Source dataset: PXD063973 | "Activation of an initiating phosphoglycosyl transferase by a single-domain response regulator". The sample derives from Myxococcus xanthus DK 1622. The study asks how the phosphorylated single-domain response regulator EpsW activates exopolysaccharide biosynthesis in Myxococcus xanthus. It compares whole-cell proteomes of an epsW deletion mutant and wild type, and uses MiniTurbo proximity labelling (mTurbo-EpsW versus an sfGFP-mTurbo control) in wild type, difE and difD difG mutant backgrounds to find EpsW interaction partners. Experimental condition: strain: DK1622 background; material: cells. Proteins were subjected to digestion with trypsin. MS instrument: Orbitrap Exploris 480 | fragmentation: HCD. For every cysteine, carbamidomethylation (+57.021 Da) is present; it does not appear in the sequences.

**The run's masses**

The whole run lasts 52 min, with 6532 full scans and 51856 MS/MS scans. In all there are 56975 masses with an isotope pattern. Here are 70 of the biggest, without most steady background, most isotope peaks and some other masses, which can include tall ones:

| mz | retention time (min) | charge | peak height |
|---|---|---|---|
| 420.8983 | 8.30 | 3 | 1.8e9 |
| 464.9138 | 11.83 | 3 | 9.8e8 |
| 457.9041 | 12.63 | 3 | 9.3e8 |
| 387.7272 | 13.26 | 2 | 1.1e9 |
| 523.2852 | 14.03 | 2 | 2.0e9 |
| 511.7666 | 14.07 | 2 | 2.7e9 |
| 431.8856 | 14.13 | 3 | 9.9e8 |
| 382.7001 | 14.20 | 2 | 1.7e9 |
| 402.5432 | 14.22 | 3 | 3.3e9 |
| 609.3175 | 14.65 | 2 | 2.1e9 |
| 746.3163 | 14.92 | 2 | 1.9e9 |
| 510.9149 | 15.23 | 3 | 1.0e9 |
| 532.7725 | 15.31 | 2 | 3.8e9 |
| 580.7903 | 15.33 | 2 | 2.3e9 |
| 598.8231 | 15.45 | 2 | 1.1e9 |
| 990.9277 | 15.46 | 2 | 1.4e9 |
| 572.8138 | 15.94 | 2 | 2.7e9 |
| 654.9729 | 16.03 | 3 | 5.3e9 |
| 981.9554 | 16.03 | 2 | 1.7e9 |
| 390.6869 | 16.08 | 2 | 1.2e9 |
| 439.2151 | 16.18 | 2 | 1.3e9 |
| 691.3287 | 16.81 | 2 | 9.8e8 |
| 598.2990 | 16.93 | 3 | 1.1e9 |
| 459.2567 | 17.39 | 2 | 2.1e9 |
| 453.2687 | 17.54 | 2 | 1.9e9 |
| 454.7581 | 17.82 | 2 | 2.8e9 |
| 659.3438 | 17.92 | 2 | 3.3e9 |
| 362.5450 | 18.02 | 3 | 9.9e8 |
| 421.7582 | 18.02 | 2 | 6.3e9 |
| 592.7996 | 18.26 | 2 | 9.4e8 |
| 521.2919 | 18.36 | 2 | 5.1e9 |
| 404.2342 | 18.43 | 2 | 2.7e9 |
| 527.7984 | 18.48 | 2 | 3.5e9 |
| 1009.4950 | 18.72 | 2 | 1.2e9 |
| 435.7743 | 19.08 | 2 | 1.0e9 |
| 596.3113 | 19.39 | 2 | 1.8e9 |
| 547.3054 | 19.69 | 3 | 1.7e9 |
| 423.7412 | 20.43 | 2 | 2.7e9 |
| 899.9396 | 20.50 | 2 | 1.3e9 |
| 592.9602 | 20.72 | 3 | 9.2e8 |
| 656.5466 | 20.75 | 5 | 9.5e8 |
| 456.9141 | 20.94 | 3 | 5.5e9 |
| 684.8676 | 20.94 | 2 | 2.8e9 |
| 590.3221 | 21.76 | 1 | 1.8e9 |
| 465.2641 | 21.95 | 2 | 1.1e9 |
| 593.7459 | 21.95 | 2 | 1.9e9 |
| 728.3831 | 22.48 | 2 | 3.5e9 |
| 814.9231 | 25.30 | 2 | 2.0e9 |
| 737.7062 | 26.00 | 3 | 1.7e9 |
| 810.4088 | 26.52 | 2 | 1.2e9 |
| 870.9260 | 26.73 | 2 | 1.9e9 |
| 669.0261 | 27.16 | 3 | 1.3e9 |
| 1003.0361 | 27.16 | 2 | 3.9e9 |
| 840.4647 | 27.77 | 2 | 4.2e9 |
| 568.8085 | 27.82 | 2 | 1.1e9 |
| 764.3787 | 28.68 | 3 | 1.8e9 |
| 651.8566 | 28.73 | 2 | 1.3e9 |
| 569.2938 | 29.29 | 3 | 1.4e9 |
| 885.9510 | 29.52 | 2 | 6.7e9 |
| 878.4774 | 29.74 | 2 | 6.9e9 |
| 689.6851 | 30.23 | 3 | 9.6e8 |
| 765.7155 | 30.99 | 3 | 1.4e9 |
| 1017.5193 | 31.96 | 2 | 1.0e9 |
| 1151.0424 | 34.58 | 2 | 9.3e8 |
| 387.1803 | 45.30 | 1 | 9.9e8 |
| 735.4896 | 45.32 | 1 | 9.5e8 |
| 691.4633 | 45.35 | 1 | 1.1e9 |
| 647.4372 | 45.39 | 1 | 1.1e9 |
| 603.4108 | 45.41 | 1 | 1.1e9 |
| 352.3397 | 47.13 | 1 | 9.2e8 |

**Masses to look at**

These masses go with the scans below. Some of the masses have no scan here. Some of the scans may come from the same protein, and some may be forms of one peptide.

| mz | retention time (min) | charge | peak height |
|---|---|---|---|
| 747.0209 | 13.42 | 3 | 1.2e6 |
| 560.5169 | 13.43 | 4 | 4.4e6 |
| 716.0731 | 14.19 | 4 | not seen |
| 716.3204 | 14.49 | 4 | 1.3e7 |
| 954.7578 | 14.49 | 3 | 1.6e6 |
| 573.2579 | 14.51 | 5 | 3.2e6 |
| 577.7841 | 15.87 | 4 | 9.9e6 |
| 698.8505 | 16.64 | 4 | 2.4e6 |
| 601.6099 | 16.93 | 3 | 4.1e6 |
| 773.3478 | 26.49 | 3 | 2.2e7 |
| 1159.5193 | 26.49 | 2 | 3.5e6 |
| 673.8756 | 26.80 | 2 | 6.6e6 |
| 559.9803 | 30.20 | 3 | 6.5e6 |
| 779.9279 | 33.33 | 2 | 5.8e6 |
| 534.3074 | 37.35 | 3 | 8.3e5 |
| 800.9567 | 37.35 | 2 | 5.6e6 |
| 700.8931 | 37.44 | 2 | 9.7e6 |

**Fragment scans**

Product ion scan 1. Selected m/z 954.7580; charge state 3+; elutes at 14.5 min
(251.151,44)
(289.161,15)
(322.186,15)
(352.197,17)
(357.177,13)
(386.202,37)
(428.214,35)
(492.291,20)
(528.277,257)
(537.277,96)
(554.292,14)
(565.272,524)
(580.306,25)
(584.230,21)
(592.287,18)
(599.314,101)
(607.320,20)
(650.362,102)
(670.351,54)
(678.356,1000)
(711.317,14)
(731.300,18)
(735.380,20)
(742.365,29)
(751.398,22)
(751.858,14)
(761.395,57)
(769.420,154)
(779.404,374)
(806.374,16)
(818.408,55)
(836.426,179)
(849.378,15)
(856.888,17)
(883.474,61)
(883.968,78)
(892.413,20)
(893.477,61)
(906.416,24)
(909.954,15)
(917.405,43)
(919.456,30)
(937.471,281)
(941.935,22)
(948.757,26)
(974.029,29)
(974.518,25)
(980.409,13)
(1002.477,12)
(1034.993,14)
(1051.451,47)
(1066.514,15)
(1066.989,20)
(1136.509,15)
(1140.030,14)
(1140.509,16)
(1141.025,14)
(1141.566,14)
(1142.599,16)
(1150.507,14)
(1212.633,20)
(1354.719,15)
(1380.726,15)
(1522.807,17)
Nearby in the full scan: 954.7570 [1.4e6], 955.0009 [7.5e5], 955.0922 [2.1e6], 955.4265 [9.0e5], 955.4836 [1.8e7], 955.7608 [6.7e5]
Peak assignments: 592.287 -> y5, 980.409 -> y9, 1051.451 -> y10 +A, 1150.507 -> y11 +V, 751.858 -> y14 2+ +KSH, 1140.030 -> y21 2+, 584.230 -> b5, 731.300 -> b6 +F, 856.888 -> b15 2+, 906.416 -> b16 2+ +V, 941.935 -> b17 2+ +A, 948.757 -> precursor-H2O 3+
Putative IDs:
  STEEHFEALSNDKSHVAGESN(deam)GCVTR - 0.85
Source protein: Uncharacterized protein (MXAN_7134, Q1CWH6)

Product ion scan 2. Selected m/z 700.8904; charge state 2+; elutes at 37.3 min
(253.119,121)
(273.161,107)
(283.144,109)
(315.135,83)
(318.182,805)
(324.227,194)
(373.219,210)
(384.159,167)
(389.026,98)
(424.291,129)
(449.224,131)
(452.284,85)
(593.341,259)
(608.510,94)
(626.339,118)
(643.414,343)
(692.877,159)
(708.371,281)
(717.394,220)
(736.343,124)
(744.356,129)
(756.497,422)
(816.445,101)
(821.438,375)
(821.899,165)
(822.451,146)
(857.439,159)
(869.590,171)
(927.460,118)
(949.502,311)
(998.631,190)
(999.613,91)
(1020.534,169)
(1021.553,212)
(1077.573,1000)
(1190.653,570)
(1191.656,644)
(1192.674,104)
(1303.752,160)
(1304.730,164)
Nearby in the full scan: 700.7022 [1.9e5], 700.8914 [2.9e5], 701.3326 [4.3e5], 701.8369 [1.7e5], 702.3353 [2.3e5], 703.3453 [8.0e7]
Peak assignments: 593.341 -> y5, 708.371 -> y6 +D, 821.438 -> y7 +L, 949.502 -> y8 +Q, 1020.534 -> y9 +A, 1077.573 -> y10 +G, 1190.653 -> y11 +L, 1303.752 -> y12 +L, 324.227 -> b3 +PLL, 452.284 -> b5 +GA, 424.291 -> a5, 1191.656 -> y11 isotope
Putative IDs:
  PLLGAQLDAFSLR - 0.90
Source protein: Uncharacterized protein (MXAN_7134, Q1CWH6)

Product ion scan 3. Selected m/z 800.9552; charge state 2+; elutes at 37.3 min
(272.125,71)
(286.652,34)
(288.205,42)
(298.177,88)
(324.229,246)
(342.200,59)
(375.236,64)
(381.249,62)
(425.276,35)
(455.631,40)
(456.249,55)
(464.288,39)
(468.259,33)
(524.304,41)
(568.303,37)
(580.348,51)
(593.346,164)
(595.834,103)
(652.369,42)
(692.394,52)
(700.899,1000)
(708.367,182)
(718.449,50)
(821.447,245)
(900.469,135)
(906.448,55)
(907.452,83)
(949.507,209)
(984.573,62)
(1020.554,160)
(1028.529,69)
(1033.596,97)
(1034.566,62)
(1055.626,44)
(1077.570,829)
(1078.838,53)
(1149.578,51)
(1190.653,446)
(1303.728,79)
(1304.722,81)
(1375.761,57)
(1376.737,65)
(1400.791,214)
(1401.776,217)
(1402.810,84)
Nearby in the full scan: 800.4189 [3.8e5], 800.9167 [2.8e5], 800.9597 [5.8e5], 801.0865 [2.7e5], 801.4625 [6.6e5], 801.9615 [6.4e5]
Relative to scan 2, the neutral mass is about 200.13 Da heavier. The peaks in common include scan 2's y5, y6, y7, y8, y9, y10, y11 and y12.
Peak assignments: 288.205 -> y2 +LR, 375.236 -> y3 +S, 593.346 -> y5 +AF, 708.367 -> y6 +D, 821.447 -> y7 +L, 949.507 -> y8 +Q, 1020.554 -> y9 +A, 1077.570 -> y10 +G, 1190.653 -> y11 +L, 595.834 -> y11 2+, 1303.728 -> y12 +L, 652.369 -> y12 2+, 1400.791 -> y13 +P, 700.899 -> y13 2+, 298.177 -> b3 +TVP, 692.394 -> y13-NH3 2+, 324.229 -> internal-PLL, 381.249 -> internal-PLLG, 580.348 -> internal-PLLGAQ, 1304.722 -> y12 isotope
Putative IDs:
  TVPLLGAQLDAFSLR - 0.99
Source protein: Uncharacterized protein (MXAN_7134, Q1CWH6)

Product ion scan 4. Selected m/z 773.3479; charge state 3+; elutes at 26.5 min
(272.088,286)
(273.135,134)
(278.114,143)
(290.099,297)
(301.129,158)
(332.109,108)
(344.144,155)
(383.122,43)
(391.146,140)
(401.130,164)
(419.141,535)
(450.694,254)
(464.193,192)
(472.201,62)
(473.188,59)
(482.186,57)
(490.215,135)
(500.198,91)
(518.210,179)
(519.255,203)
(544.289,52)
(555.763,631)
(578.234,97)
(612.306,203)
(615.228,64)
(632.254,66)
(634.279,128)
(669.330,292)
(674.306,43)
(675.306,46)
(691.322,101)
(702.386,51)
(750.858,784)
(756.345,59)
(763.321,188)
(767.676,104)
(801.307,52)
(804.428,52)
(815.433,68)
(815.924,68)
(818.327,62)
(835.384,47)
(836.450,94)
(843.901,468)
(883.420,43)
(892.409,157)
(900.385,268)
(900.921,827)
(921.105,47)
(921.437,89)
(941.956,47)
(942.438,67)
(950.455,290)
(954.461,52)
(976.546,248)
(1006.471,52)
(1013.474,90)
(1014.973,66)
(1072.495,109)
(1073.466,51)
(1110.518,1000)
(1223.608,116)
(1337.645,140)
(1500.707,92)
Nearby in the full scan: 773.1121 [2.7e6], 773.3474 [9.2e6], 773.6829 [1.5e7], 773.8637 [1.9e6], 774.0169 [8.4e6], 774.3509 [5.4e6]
Peak assignments: 519.255 -> y5, 634.279 -> y6 +D, 763.321 -> y7 +E, 900.385 -> y8 +H, 450.694 -> y8 2+, 1013.474 -> y9 +I, 1110.518 -> y10 +P, 555.763 -> y10 2+, 1223.608 -> y11 +L, 612.306 -> y11 2+, 1337.645 -> y12 +N, 669.330 -> y12 2+, 1500.707 -> y13 +Y, 750.858 -> y13 2+, 843.901 -> y14 2+ +W, 900.921 -> y15 2+ +N, 950.455 -> y16 2+ +V, 1014.973 -> y17 2+ +E, 1072.495 -> y18 2+ +D, 290.099 -> b3 +SSD, 419.141 -> b4 +E, 518.210 -> b5 +V, 632.254 -> b6 +N, 818.327 -> b7 +W, 835.384 -> y14-NH3 2+, 892.409 -> y15-NH3 2+, 1006.471 -> y17-NH3 2+, 272.088 -> b3-H2O, 401.130 -> b4-H2O, 500.198 -> b5-H2O, 615.228 -> b6-NH3, 801.307 -> b7-NH3, 391.146 -> a4, 490.215 -> a5, 767.676 -> precursor-NH3 3+, 273.135 -> internal-NW-CO, 278.114 -> internal-YN, 301.129 -> internal-NW, 332.109 -> internal-SDE, 344.144 -> internal-DEV, 464.193 -> internal-NWY, 578.234 -> internal-NWYN
Putative IDs:
  SSDEVNWYNLPIHEDGSEAR - 0.99
Source protein: Uncharacterized protein (MXAN_7134, Q1CWH6)

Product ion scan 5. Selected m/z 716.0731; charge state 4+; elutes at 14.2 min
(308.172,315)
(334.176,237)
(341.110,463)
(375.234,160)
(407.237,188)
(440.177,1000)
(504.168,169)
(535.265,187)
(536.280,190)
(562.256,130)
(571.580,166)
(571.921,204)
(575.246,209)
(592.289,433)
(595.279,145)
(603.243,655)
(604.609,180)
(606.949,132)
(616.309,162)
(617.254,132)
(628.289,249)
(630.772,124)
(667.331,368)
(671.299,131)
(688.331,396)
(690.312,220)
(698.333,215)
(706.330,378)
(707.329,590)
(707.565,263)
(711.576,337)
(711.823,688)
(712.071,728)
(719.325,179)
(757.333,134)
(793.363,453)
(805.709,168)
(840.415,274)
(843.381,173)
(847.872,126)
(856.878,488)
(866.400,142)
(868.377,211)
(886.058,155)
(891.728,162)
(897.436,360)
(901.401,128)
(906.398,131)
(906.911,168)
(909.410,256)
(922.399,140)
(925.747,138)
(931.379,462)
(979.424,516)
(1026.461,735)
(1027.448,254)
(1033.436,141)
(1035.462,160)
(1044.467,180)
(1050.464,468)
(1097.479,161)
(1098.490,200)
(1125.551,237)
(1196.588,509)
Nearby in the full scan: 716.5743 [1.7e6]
Against scan 1, the neutral mass is about 0.99 Da lighter. The peaks in common include that scan's b15 2+, b16 2+ and y5. Shifted by that mass: scan 1's y9 to 979.424, y10 to 1050.464.
Peak assignments: 375.234 -> y3 +VTR, 535.265 -> y4 +C, 592.289 -> y5 +G, 706.330 -> y6 +N, 793.363 -> y7 +S, 922.399 -> y8 +E, 979.424 -> y9 +G, 1050.464 -> y10 +A, 909.410 -> y17 2+, 805.709 -> y22 3+, 891.728 -> y24 3+ +EE, 931.379 -> b8, 1044.467 -> b9 +L, 856.878 -> b15 2+, 571.580 -> b15 3+, 906.398 -> b16 2+ +V, 604.609 -> b16 3+, 628.289 -> b17 3+ +A, 690.312 -> b19 3+ +GE, 719.325 -> b20 3+ +S, 757.333 -> b21 3+ +N, 1033.436 -> y10-NH3, 1026.461 -> b9-H2O, 847.872 -> b15-H2O 2+, 711.576 -> precursor-H2O 4+, 711.823 -> precursor-NH3 4+, 308.172 -> internal-HVA, 712.071 -> precursor-NH3 4+ isotope
Putative IDs:
  STEEHFEALSNDKSHVAGESNGCVTR - 0.99
Source protein: Uncharacterized protein (MXAN_7134, Q1CWH6)

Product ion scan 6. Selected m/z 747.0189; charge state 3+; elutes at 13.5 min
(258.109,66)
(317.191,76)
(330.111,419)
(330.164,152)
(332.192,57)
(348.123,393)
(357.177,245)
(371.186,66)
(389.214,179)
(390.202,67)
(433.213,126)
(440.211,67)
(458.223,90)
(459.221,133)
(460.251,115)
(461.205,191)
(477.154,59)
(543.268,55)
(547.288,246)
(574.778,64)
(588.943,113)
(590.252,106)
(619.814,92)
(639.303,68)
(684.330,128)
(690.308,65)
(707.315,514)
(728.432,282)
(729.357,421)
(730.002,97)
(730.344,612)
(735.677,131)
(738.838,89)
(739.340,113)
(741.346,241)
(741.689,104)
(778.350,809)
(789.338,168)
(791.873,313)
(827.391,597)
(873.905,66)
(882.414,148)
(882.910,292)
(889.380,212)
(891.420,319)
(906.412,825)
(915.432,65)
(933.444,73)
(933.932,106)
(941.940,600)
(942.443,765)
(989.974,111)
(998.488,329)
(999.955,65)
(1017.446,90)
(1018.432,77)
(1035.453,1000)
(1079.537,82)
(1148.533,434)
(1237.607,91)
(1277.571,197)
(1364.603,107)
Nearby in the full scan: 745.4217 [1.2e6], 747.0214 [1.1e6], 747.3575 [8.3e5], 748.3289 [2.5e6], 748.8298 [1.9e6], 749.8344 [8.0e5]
Peak assignments: 390.202 -> y3 +NEK, 728.432 -> y6 +PKL, 1237.607 -> y11, 741.346 -> y13 2+ +DE, 791.873 -> y14 2+ +T, 827.391 -> y15 2+ +A, 891.420 -> y16 2+ +Q, 941.940 -> y17 2+ +T, 998.488 -> y18 2+ +L, 357.177 -> b3 +DQL, 458.223 -> b4 +T, 882.414 -> y16-H2O 2+, 882.910 -> y16-NH3 2+, 989.974 -> y18-NH3 2+, 440.211 -> b4-H2O, 639.303 -> b6-H2O, 258.109 -> internal-EAG, 942.443 -> y17 2+ isotope
Putative IDs:
  DQLTQATDEDEAGHPKLNEK - 0.90
Source protein: Uncharacterized protein (MXAN_7134, Q1CWH6)

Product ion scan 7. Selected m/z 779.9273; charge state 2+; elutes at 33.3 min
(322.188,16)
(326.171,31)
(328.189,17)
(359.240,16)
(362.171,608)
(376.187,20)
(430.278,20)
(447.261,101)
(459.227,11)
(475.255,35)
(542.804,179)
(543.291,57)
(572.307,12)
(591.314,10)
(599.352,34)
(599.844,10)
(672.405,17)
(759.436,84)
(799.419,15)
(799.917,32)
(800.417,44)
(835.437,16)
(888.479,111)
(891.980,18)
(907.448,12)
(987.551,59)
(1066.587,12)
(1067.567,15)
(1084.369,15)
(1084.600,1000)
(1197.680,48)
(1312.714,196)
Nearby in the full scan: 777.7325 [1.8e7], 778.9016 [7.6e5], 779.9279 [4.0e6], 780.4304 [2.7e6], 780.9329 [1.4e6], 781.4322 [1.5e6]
Peak assignments: 359.240 -> y3 +IAR, 430.278 -> y4 +A, 672.405 -> y6 +EL, 759.436 -> y7 +S, 888.479 -> y8 +E, 987.551 -> y9 +V, 1084.600 -> y10 +P, 542.804 -> y10 2+, 1197.680 -> y11 +L, 599.352 -> y11 2+, 1312.714 -> y12 +D, 362.171 -> b3 +FVD, 475.255 -> b4 +L, 572.307 -> b5 +P, 800.417 -> b7 +VE, 1066.587 -> y10-H2O, 1067.567 -> y10-NH3, 447.261 -> a4, 326.171 -> internal-DLP, 328.189 -> internal-VDL
Putative IDs:
  FVDLPVESELAIAR - 0.99
Source protein: PilZ domain-containing protein (MXAN_5707, Q1D0H8)

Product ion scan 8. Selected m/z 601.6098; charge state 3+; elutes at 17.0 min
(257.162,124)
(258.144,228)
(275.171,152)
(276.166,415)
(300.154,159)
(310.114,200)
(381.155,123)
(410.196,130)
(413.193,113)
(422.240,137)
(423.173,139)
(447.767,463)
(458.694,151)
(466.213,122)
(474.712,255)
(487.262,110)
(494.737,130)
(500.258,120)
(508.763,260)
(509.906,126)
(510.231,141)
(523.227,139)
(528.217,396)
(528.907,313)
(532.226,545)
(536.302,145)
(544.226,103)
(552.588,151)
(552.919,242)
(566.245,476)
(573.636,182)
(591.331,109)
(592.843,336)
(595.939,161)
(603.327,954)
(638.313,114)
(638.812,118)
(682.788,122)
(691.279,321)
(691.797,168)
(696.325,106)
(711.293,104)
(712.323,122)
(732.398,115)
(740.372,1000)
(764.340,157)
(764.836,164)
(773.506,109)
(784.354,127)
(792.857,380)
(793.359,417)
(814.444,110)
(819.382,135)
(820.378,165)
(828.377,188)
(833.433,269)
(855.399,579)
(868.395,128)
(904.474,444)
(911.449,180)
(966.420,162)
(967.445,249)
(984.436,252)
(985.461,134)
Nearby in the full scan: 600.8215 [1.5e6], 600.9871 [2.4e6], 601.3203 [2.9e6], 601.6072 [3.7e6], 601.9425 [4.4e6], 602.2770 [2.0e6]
Peak assignments: 275.171 -> y2 +QK, 422.240 -> y3 +F, 740.372 -> y6 +GFN, 855.399 -> y7 +N(deam), 984.436 -> y8 +E, 638.313 -> y10 2+ +YK, 764.340 -> y12 2+ +HD, 792.857 -> y13 2+ +G, 528.907 -> y13 3+, 828.377 -> y14 2+ +A, 552.588 -> y14 3+, 413.193 -> b4, 528.217 -> b5 +D, 691.279 -> b6 +Y, 819.382 -> b7 +K, 410.196 -> b7 2+, 474.712 -> b8 2+ +E, 532.226 -> b9 2+ +N(deam), 764.836 -> b13 2+, 257.162 -> y2-H2O, 258.144 -> y2-NH3, 966.420 -> y8-H2O, 784.354 -> y13-NH3 2+, 523.227 -> b9-H2O 2+, 682.788 -> b12-NH3 2+, 595.939 -> precursor-NH3 3+, 310.114 -> internal-GHD, 552.919 -> y14 3+ isotope, 638.812 -> y10 2+ isotope, 793.359 -> y13 2+ isotope
Putative IDs:
  FAGHDYKEN(deam)GFNFQK - 0.99
Source protein: Uncharacterized protein (MXAN_7134, Q1CWH6)

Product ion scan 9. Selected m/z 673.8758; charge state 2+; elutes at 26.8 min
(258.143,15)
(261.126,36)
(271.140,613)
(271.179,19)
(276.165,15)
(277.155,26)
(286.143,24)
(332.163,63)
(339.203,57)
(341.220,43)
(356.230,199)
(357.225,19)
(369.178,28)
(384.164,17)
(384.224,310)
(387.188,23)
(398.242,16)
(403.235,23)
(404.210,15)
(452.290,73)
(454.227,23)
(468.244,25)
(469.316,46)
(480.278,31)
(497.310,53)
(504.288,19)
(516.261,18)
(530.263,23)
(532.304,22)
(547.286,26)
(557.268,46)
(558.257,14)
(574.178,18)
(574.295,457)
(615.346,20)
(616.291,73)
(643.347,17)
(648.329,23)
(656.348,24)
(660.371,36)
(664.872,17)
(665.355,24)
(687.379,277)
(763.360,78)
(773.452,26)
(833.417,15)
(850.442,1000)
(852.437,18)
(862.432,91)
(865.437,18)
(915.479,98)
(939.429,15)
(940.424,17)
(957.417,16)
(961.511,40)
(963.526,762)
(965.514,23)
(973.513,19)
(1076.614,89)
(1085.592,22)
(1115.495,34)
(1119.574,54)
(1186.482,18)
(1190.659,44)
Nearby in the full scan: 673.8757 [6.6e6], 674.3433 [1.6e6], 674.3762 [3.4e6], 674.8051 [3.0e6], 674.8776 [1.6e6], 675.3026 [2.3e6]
Peak assignments: 276.165 -> y2 +TR, 574.295 -> y5 +PNS, 687.379 -> y6 +L, 850.442 -> y7 +Y, 963.526 -> y8 +I, 1076.614 -> y9 +I, 1190.659 -> y10 +N, 271.140 -> b3 +GVN, 384.224 -> b4 +I, 497.310 -> b5 +I, 660.371 -> b6 +Y, 773.452 -> b7 +L, 557.268 -> y5-NH3, 833.417 -> y7-NH3, 480.278 -> b5-NH3, 643.347 -> b6-NH3, 356.230 -> a4, 469.316 -> a5, 664.872 -> precursor-H2O 2+, 665.355 -> precursor-NH3 2+, 277.155 -> internal-IY, 341.220 -> internal-NII
Putative IDs:
  GVNIIYLPNSTR - 0.99
Source protein: Uncharacterized protein (MXAN_7134, Q1CWH6)
Another precursor seems to contribute: DIGTVVFPDADAK, 2+, precursor 674.34. Ions: 286.143 -> b3, 387.188 -> b4, 616.291 -> y6, 763.360 -> y7, 862.432 -> y8, 1119.574 -> y11

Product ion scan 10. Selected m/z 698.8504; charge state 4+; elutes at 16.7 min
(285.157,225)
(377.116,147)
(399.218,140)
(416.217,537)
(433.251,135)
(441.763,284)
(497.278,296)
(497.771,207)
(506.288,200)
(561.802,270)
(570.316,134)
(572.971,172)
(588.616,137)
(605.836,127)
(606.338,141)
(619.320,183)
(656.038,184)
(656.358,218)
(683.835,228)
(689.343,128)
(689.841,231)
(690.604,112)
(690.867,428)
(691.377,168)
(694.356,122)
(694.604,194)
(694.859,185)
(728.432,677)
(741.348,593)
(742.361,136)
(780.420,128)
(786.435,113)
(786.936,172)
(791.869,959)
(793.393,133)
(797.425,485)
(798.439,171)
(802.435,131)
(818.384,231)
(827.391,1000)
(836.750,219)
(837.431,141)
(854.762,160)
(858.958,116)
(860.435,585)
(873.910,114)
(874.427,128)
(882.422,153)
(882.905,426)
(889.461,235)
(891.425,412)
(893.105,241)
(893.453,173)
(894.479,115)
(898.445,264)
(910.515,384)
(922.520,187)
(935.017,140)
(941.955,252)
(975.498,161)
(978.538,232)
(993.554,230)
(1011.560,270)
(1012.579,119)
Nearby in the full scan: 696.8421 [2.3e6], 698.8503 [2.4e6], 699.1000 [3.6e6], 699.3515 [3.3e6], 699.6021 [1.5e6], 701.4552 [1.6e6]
Compared with scan 6, this peptide measures about 553.34 Da heavier. Recurring here: scan 6's y6, y13 2+, y14 2+, y15 2+, y16 2+ and y17 2+. Shifted by that mass: that scan's b3 to 910.515 (b8 here), b4 to 1011.560 (b9 here).
Peak assignments: 728.432 -> y6, 433.251 -> y7 2+ +H, 922.520 -> y8 +G, 993.554 -> y9 +A, 497.278 -> y9 2+, 561.802 -> y10 2+ +E, 619.320 -> y11 2+ +D, 683.835 -> y12 2+ +E, 741.348 -> y13 2+ +D, 791.869 -> y14 2+ +T, 827.391 -> y15 2+ +A, 891.425 -> y16 2+ +Q, 941.955 -> y17 2+ +T, 836.750 -> y22 3+, 860.435 -> y23 3+ +A, 898.445 -> y24 3+ +N, 285.157 -> b3 +VNA, 797.425 -> b7, 399.218 -> b7 2+, 910.515 -> b8 +L, 1011.560 -> b9 +T, 506.288 -> b9 2+, 570.316 -> b10 2+ +Q, 605.836 -> b11 2+ +A, 656.358 -> b12 2+ +T, 818.384 -> y15-H2O 2+, 882.422 -> y16-H2O 2+, 882.905 -> y16-NH3 2+, 497.771 -> b9-NH3 2+, 694.356 -> precursor-H2O 4+, 694.604 -> precursor-NH3 4+, 606.338 -> b11 2+ isotope, 694.859 -> precursor-NH3 4+ isotope
Putative IDs:
  VNAIRDQLTQATDEDEAGHPKLNEK - 0.99
Source protein: Uncharacterized protein (MXAN_7134, Q1CWH6)

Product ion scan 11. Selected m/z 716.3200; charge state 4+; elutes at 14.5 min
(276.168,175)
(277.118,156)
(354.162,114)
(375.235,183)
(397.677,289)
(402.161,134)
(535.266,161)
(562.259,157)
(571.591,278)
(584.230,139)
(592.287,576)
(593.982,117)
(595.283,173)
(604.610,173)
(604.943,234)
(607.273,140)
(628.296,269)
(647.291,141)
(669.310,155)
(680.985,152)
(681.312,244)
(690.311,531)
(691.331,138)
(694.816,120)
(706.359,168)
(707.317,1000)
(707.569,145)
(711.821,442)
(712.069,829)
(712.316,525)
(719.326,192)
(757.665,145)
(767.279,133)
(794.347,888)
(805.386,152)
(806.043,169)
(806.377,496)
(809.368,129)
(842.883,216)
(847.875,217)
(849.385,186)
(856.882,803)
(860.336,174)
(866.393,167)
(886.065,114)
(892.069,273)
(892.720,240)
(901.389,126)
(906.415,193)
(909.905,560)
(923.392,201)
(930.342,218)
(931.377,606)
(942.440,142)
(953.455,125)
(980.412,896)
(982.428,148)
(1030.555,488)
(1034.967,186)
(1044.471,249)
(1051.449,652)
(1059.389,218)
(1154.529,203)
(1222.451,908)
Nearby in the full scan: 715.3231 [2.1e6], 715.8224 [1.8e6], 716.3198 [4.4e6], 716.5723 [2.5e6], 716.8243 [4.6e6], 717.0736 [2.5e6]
Same neutral mass as scan 1, at another charge and at about the same time. Recurring here: that scan's b5, b15 2+, b16 2+, y5, y9 and y10.
Peak assignments: 276.168 -> y2 +TR, 375.235 -> y3 +V, 535.266 -> y4 +C, 592.287 -> y5 +G, 707.317 -> y6 +N(deam), 354.162 -> y6 2+, 794.347 -> y7 +S, 397.677 -> y7 2+, 923.392 -> y8 +E, 980.412 -> y9 +G, 1051.449 -> y10 +A, 809.368 -> y15 2+, 866.393 -> y16 2+ +N, 909.905 -> y17 2+ +S, 806.043 -> y22 3+, 892.069 -> y24 3+ +EE, 584.230 -> b5, 860.336 -> b7 +FE, 931.377 -> b8 +A, 1044.471 -> b9 +L, 856.882 -> b15 2+, 571.591 -> b15 3+, 906.415 -> b16 2+ +V, 604.610 -> b16 3+, 628.296 -> b17 3+ +A, 647.291 -> b18 3+ +G, 1034.967 -> b19 2+ +E, 690.311 -> b19 3+, 719.326 -> b20 3+ +S, 757.665 -> b21 3+ +N(deam), 901.389 -> y17-NH3 2+, 847.875 -> b15-H2O 2+, 711.821 -> precursor-H2O 4+, 712.069 -> precursor-NH3 4+, 277.118 -> internal-FE, 604.943 -> b16 3+ isotope, 712.316 -> precursor-NH3 4+ isotope
Putative IDs:
  STEEHFEALSNDKSHVAGESN(deam)GCVTR - 0.99
Source protein: Uncharacterized protein (MXAN_7134, Q1CWH6)

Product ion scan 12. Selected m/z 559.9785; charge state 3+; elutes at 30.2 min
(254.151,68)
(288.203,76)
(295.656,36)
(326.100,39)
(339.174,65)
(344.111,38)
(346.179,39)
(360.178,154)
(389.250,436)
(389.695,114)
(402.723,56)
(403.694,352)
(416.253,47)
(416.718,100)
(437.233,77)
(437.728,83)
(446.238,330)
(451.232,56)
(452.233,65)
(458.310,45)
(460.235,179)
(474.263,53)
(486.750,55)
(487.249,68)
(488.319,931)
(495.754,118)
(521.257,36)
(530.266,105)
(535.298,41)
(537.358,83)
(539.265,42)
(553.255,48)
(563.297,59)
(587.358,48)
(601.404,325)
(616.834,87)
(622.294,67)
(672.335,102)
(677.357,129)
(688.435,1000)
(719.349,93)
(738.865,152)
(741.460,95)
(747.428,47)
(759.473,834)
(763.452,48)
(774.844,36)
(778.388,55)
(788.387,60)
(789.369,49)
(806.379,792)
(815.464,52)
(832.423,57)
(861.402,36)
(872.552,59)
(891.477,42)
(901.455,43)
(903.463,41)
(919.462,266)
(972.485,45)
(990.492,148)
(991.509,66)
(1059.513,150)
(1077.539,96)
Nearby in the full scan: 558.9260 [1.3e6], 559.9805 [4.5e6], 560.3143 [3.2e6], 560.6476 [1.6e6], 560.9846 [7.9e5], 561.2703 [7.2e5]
Peak assignments: 288.203 -> y2 +IR, 389.250 -> y3 +T, 488.319 -> y4 +V, 601.404 -> y5 +L, 688.435 -> y6 +S, 759.473 -> y7 +A, 872.552 -> y8 +L, 747.428 -> y14 2+, 563.297 -> b6, 339.174 -> b7 2+ +N, 806.379 -> b8 +E, 403.694 -> b8 2+, 919.462 -> b9 +L, 460.235 -> b9 2+, 990.492 -> b10 +A, 495.754 -> b10 2+, 1077.539 -> b11 +S, 539.265 -> b11 2+, 741.460 -> y7-H2O, 901.455 -> b9-H2O, 451.232 -> b9-H2O 2+, 972.485 -> b10-H2O, 486.750 -> b10-H2O 2+, 1059.513 -> b11-H2O, 530.266 -> b11-H2O 2+, 535.298 -> a6, 778.388 -> a8, 487.249 -> b10-H2O 2+ isotope
Putative IDs:
  SPGAHLNELASLVTIR - 0.99
Source protein: Uncharacterized protein (MXAN_7134, Q1CWH6)

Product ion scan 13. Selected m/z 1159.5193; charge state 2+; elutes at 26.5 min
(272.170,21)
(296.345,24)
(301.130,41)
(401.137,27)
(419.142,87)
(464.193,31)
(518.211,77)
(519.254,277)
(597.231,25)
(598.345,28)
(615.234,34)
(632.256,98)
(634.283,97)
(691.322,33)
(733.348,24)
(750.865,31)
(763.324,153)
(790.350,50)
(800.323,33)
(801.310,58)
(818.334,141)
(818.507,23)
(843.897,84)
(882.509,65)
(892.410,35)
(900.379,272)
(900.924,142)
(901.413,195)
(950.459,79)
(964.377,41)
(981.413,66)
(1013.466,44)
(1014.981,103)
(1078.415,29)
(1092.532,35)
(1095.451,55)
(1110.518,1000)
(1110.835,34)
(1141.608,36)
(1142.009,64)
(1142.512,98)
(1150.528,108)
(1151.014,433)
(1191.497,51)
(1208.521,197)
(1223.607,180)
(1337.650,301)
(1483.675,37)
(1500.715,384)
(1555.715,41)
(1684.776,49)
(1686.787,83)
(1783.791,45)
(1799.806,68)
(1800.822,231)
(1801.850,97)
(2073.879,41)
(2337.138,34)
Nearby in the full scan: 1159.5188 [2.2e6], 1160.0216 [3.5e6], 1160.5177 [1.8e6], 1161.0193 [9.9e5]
Same neutral mass as scan 4, in a different charge state and at about the same time. Shared peaks include that scan's y11, y12, y13, y13 2+, y14 2+, y15 2+, y16 2+ and y17 2+.
Peak assignments: 519.254 -> y5, 634.283 -> y6 +D, 763.324 -> y7 +E, 900.379 -> y8 +H, 1013.466 -> y9 +I, 1110.518 -> y10 +P, 1223.607 -> y11 +L, 1337.650 -> y12 +N, 1500.715 -> y13 +Y, 750.865 -> y13 2+, 1686.787 -> y14 +W, 843.897 -> y14 2+, 1800.822 -> y15 +N, 900.924 -> y15 2+, 950.459 -> y16 2+ +V, 1014.981 -> y17 2+ +E, 419.142 -> b4, 518.211 -> b5 +V, 632.256 -> b6 +N, 818.334 -> b7 +W, 981.413 -> b8 +Y, 1095.451 -> b9 +N, 1208.521 -> b10 +L, 1555.715 -> b13 +PIH, 1684.776 -> b14 +E, 1799.806 -> b15 +D, 1483.675 -> y13-NH3, 1783.791 -> y15-NH3, 892.410 -> y15-NH3 2+, 401.137 -> b4-H2O, 615.234 -> b6-NH3, 800.323 -> b7-H2O, 801.310 -> b7-NH3, 964.377 -> b8-NH3, 1078.415 -> b9-NH3, 1191.497 -> b10-NH3, 1150.528 -> precursor-H2O 2+, 1151.014 -> precursor-NH3 2+, 301.130 -> internal-NW, 464.193 -> internal-NWY
Putative IDs:
  SSDEVNWYNLPIHEDGSEAR - 0.99
Source protein: Uncharacterized protein (MXAN_7134, Q1CWH6)

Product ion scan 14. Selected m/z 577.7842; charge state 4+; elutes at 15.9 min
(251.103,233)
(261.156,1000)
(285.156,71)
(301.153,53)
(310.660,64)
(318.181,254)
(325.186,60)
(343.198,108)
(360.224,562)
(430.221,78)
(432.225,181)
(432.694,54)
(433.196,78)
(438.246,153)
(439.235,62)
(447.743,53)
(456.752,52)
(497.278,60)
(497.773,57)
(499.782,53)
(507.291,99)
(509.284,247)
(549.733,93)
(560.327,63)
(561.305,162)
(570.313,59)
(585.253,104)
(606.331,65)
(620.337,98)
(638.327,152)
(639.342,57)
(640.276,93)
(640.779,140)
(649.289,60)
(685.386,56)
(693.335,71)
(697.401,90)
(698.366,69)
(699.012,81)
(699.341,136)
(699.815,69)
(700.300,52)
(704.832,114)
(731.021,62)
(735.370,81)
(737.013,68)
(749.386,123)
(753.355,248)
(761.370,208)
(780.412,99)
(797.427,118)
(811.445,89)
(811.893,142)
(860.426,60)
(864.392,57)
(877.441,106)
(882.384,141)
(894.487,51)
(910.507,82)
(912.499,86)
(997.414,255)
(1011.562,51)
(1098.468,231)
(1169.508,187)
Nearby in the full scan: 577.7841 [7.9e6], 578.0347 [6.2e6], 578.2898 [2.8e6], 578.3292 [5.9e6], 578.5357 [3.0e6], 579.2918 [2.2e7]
Against scan 10, the neutral mass is about 484.26 Da lighter. Recurring here: that scan's b3, b7, b8, b9 and b10 2+. Moved by the same mass, divided by the ion's charge: scan 10's y8 to 438.246 (y4 here), y9 to 509.284 (y5 here), y14 2+ to 549.733 (y10 2+ here), y15 2+ to 585.253 (y11 2+ here), y16 2+ to 649.289 (y12 2+ here).
Peak assignments: 438.246 -> y4, 509.284 -> y5 +A, 638.327 -> y6 +E, 753.355 -> y7 +D, 882.384 -> y8 +E, 997.414 -> y9 +D, 1098.468 -> y10 +T, 549.733 -> y10 2+, 1169.508 -> y11 +A, 585.253 -> y11 2+, 649.289 -> y12 2+ +Q, 433.196 -> y12 3+, 699.815 -> y13 2+ +T, 699.012 -> y19 3+, 737.013 -> y20 3+ +N, 285.156 -> b3 +VNA, 797.427 -> b7, 910.507 -> b8 +L, 1011.562 -> b9 +T, 570.313 -> b10 2+ +Q, 310.660 -> y6-H2O 2+, 864.392 -> y8-H2O, 432.694 -> y8-H2O 2+, 640.276 -> y12-H2O 2+, 640.779 -> y12-NH3 2+, 780.412 -> b7-NH3, 497.278 -> b9-H2O 2+, 497.773 -> b9-NH3 2+, 561.305 -> b10-H2O 2+, 301.153 -> internal-TQA, 325.186 -> internal-QLT-H2O, 343.198 -> internal-QLT, 699.341 -> y19 3+ isotope
Putative IDs:
  VNAIRDQLTQATDEDEAGHPK - 0.99
Source protein: Uncharacterized protein (MXAN_7134, Q1CWH6)

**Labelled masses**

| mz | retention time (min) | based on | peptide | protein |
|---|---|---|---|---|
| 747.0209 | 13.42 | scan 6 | DQLTQATDEDEAGHPKLNEK | Uncharacterized protein (Q1CWH6) |
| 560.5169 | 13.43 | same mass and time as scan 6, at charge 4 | DQLTQATDEDEAGHPKLNEK | Uncharacterized protein (Q1CWH6) |
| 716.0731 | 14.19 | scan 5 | STEEHFEALSNDKSHVAGESNGCVTR | Uncharacterized protein (Q1CWH6) |
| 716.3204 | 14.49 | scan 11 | STEEHFEALSNDKSHVAGESN(deam)GCVTR | Uncharacterized protein (Q1CWH6) |
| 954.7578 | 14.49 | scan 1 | STEEHFEALSNDKSHVAGESN(deam)GCVTR | Uncharacterized protein (Q1CWH6) |
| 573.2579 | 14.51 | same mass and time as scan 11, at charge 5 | STEEHFEALSNDKSHVAGESN(deam)GCVTR | Uncharacterized protein (Q1CWH6) |
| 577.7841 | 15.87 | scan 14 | VNAIRDQLTQATDEDEAGHPK | Uncharacterized protein (Q1CWH6) |
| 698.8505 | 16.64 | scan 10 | VNAIRDQLTQATDEDEAGHPKLNEK | Uncharacterized protein (Q1CWH6) |
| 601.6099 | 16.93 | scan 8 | FAGHDYKEN(deam)GFNFQK | Uncharacterized protein (Q1CWH6) |
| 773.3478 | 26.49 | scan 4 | SSDEVNWYNLPIHEDGSEAR | Uncharacterized protein (Q1CWH6) |
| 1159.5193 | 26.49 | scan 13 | SSDEVNWYNLPIHEDGSEAR | Uncharacterized protein (Q1CWH6) |
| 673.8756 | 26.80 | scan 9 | GVNIIYLPNSTR | Uncharacterized protein (Q1CWH6) |
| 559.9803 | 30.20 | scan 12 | SPGAHLNELASLVTIR | Uncharacterized protein (Q1CWH6) |
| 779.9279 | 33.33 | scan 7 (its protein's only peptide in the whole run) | FVDLPVESELAIAR | PilZ domain-containing protein (Q1D0H8) (rests on one peptide) |
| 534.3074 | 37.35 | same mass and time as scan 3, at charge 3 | TVPLLGAQLDAFSLR | Uncharacterized protein (Q1CWH6) |
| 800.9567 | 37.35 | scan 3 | TVPLLGAQLDAFSLR | Uncharacterized protein (Q1CWH6) |
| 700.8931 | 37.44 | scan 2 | PLLGAQLDAFSLR | Uncharacterized protein (Q1CWH6) |

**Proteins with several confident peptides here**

- Scans 1, 2, 3, 4, 5, 6, 8, 9, 10, 11, 12, 13 and 14: 10 peptides of Uncharacterized protein (MXAN_7134, Q1CWH6). These scans cover residues 2-27, 41-75, 156-167, 192-231 and 243-258 of its 258 residues.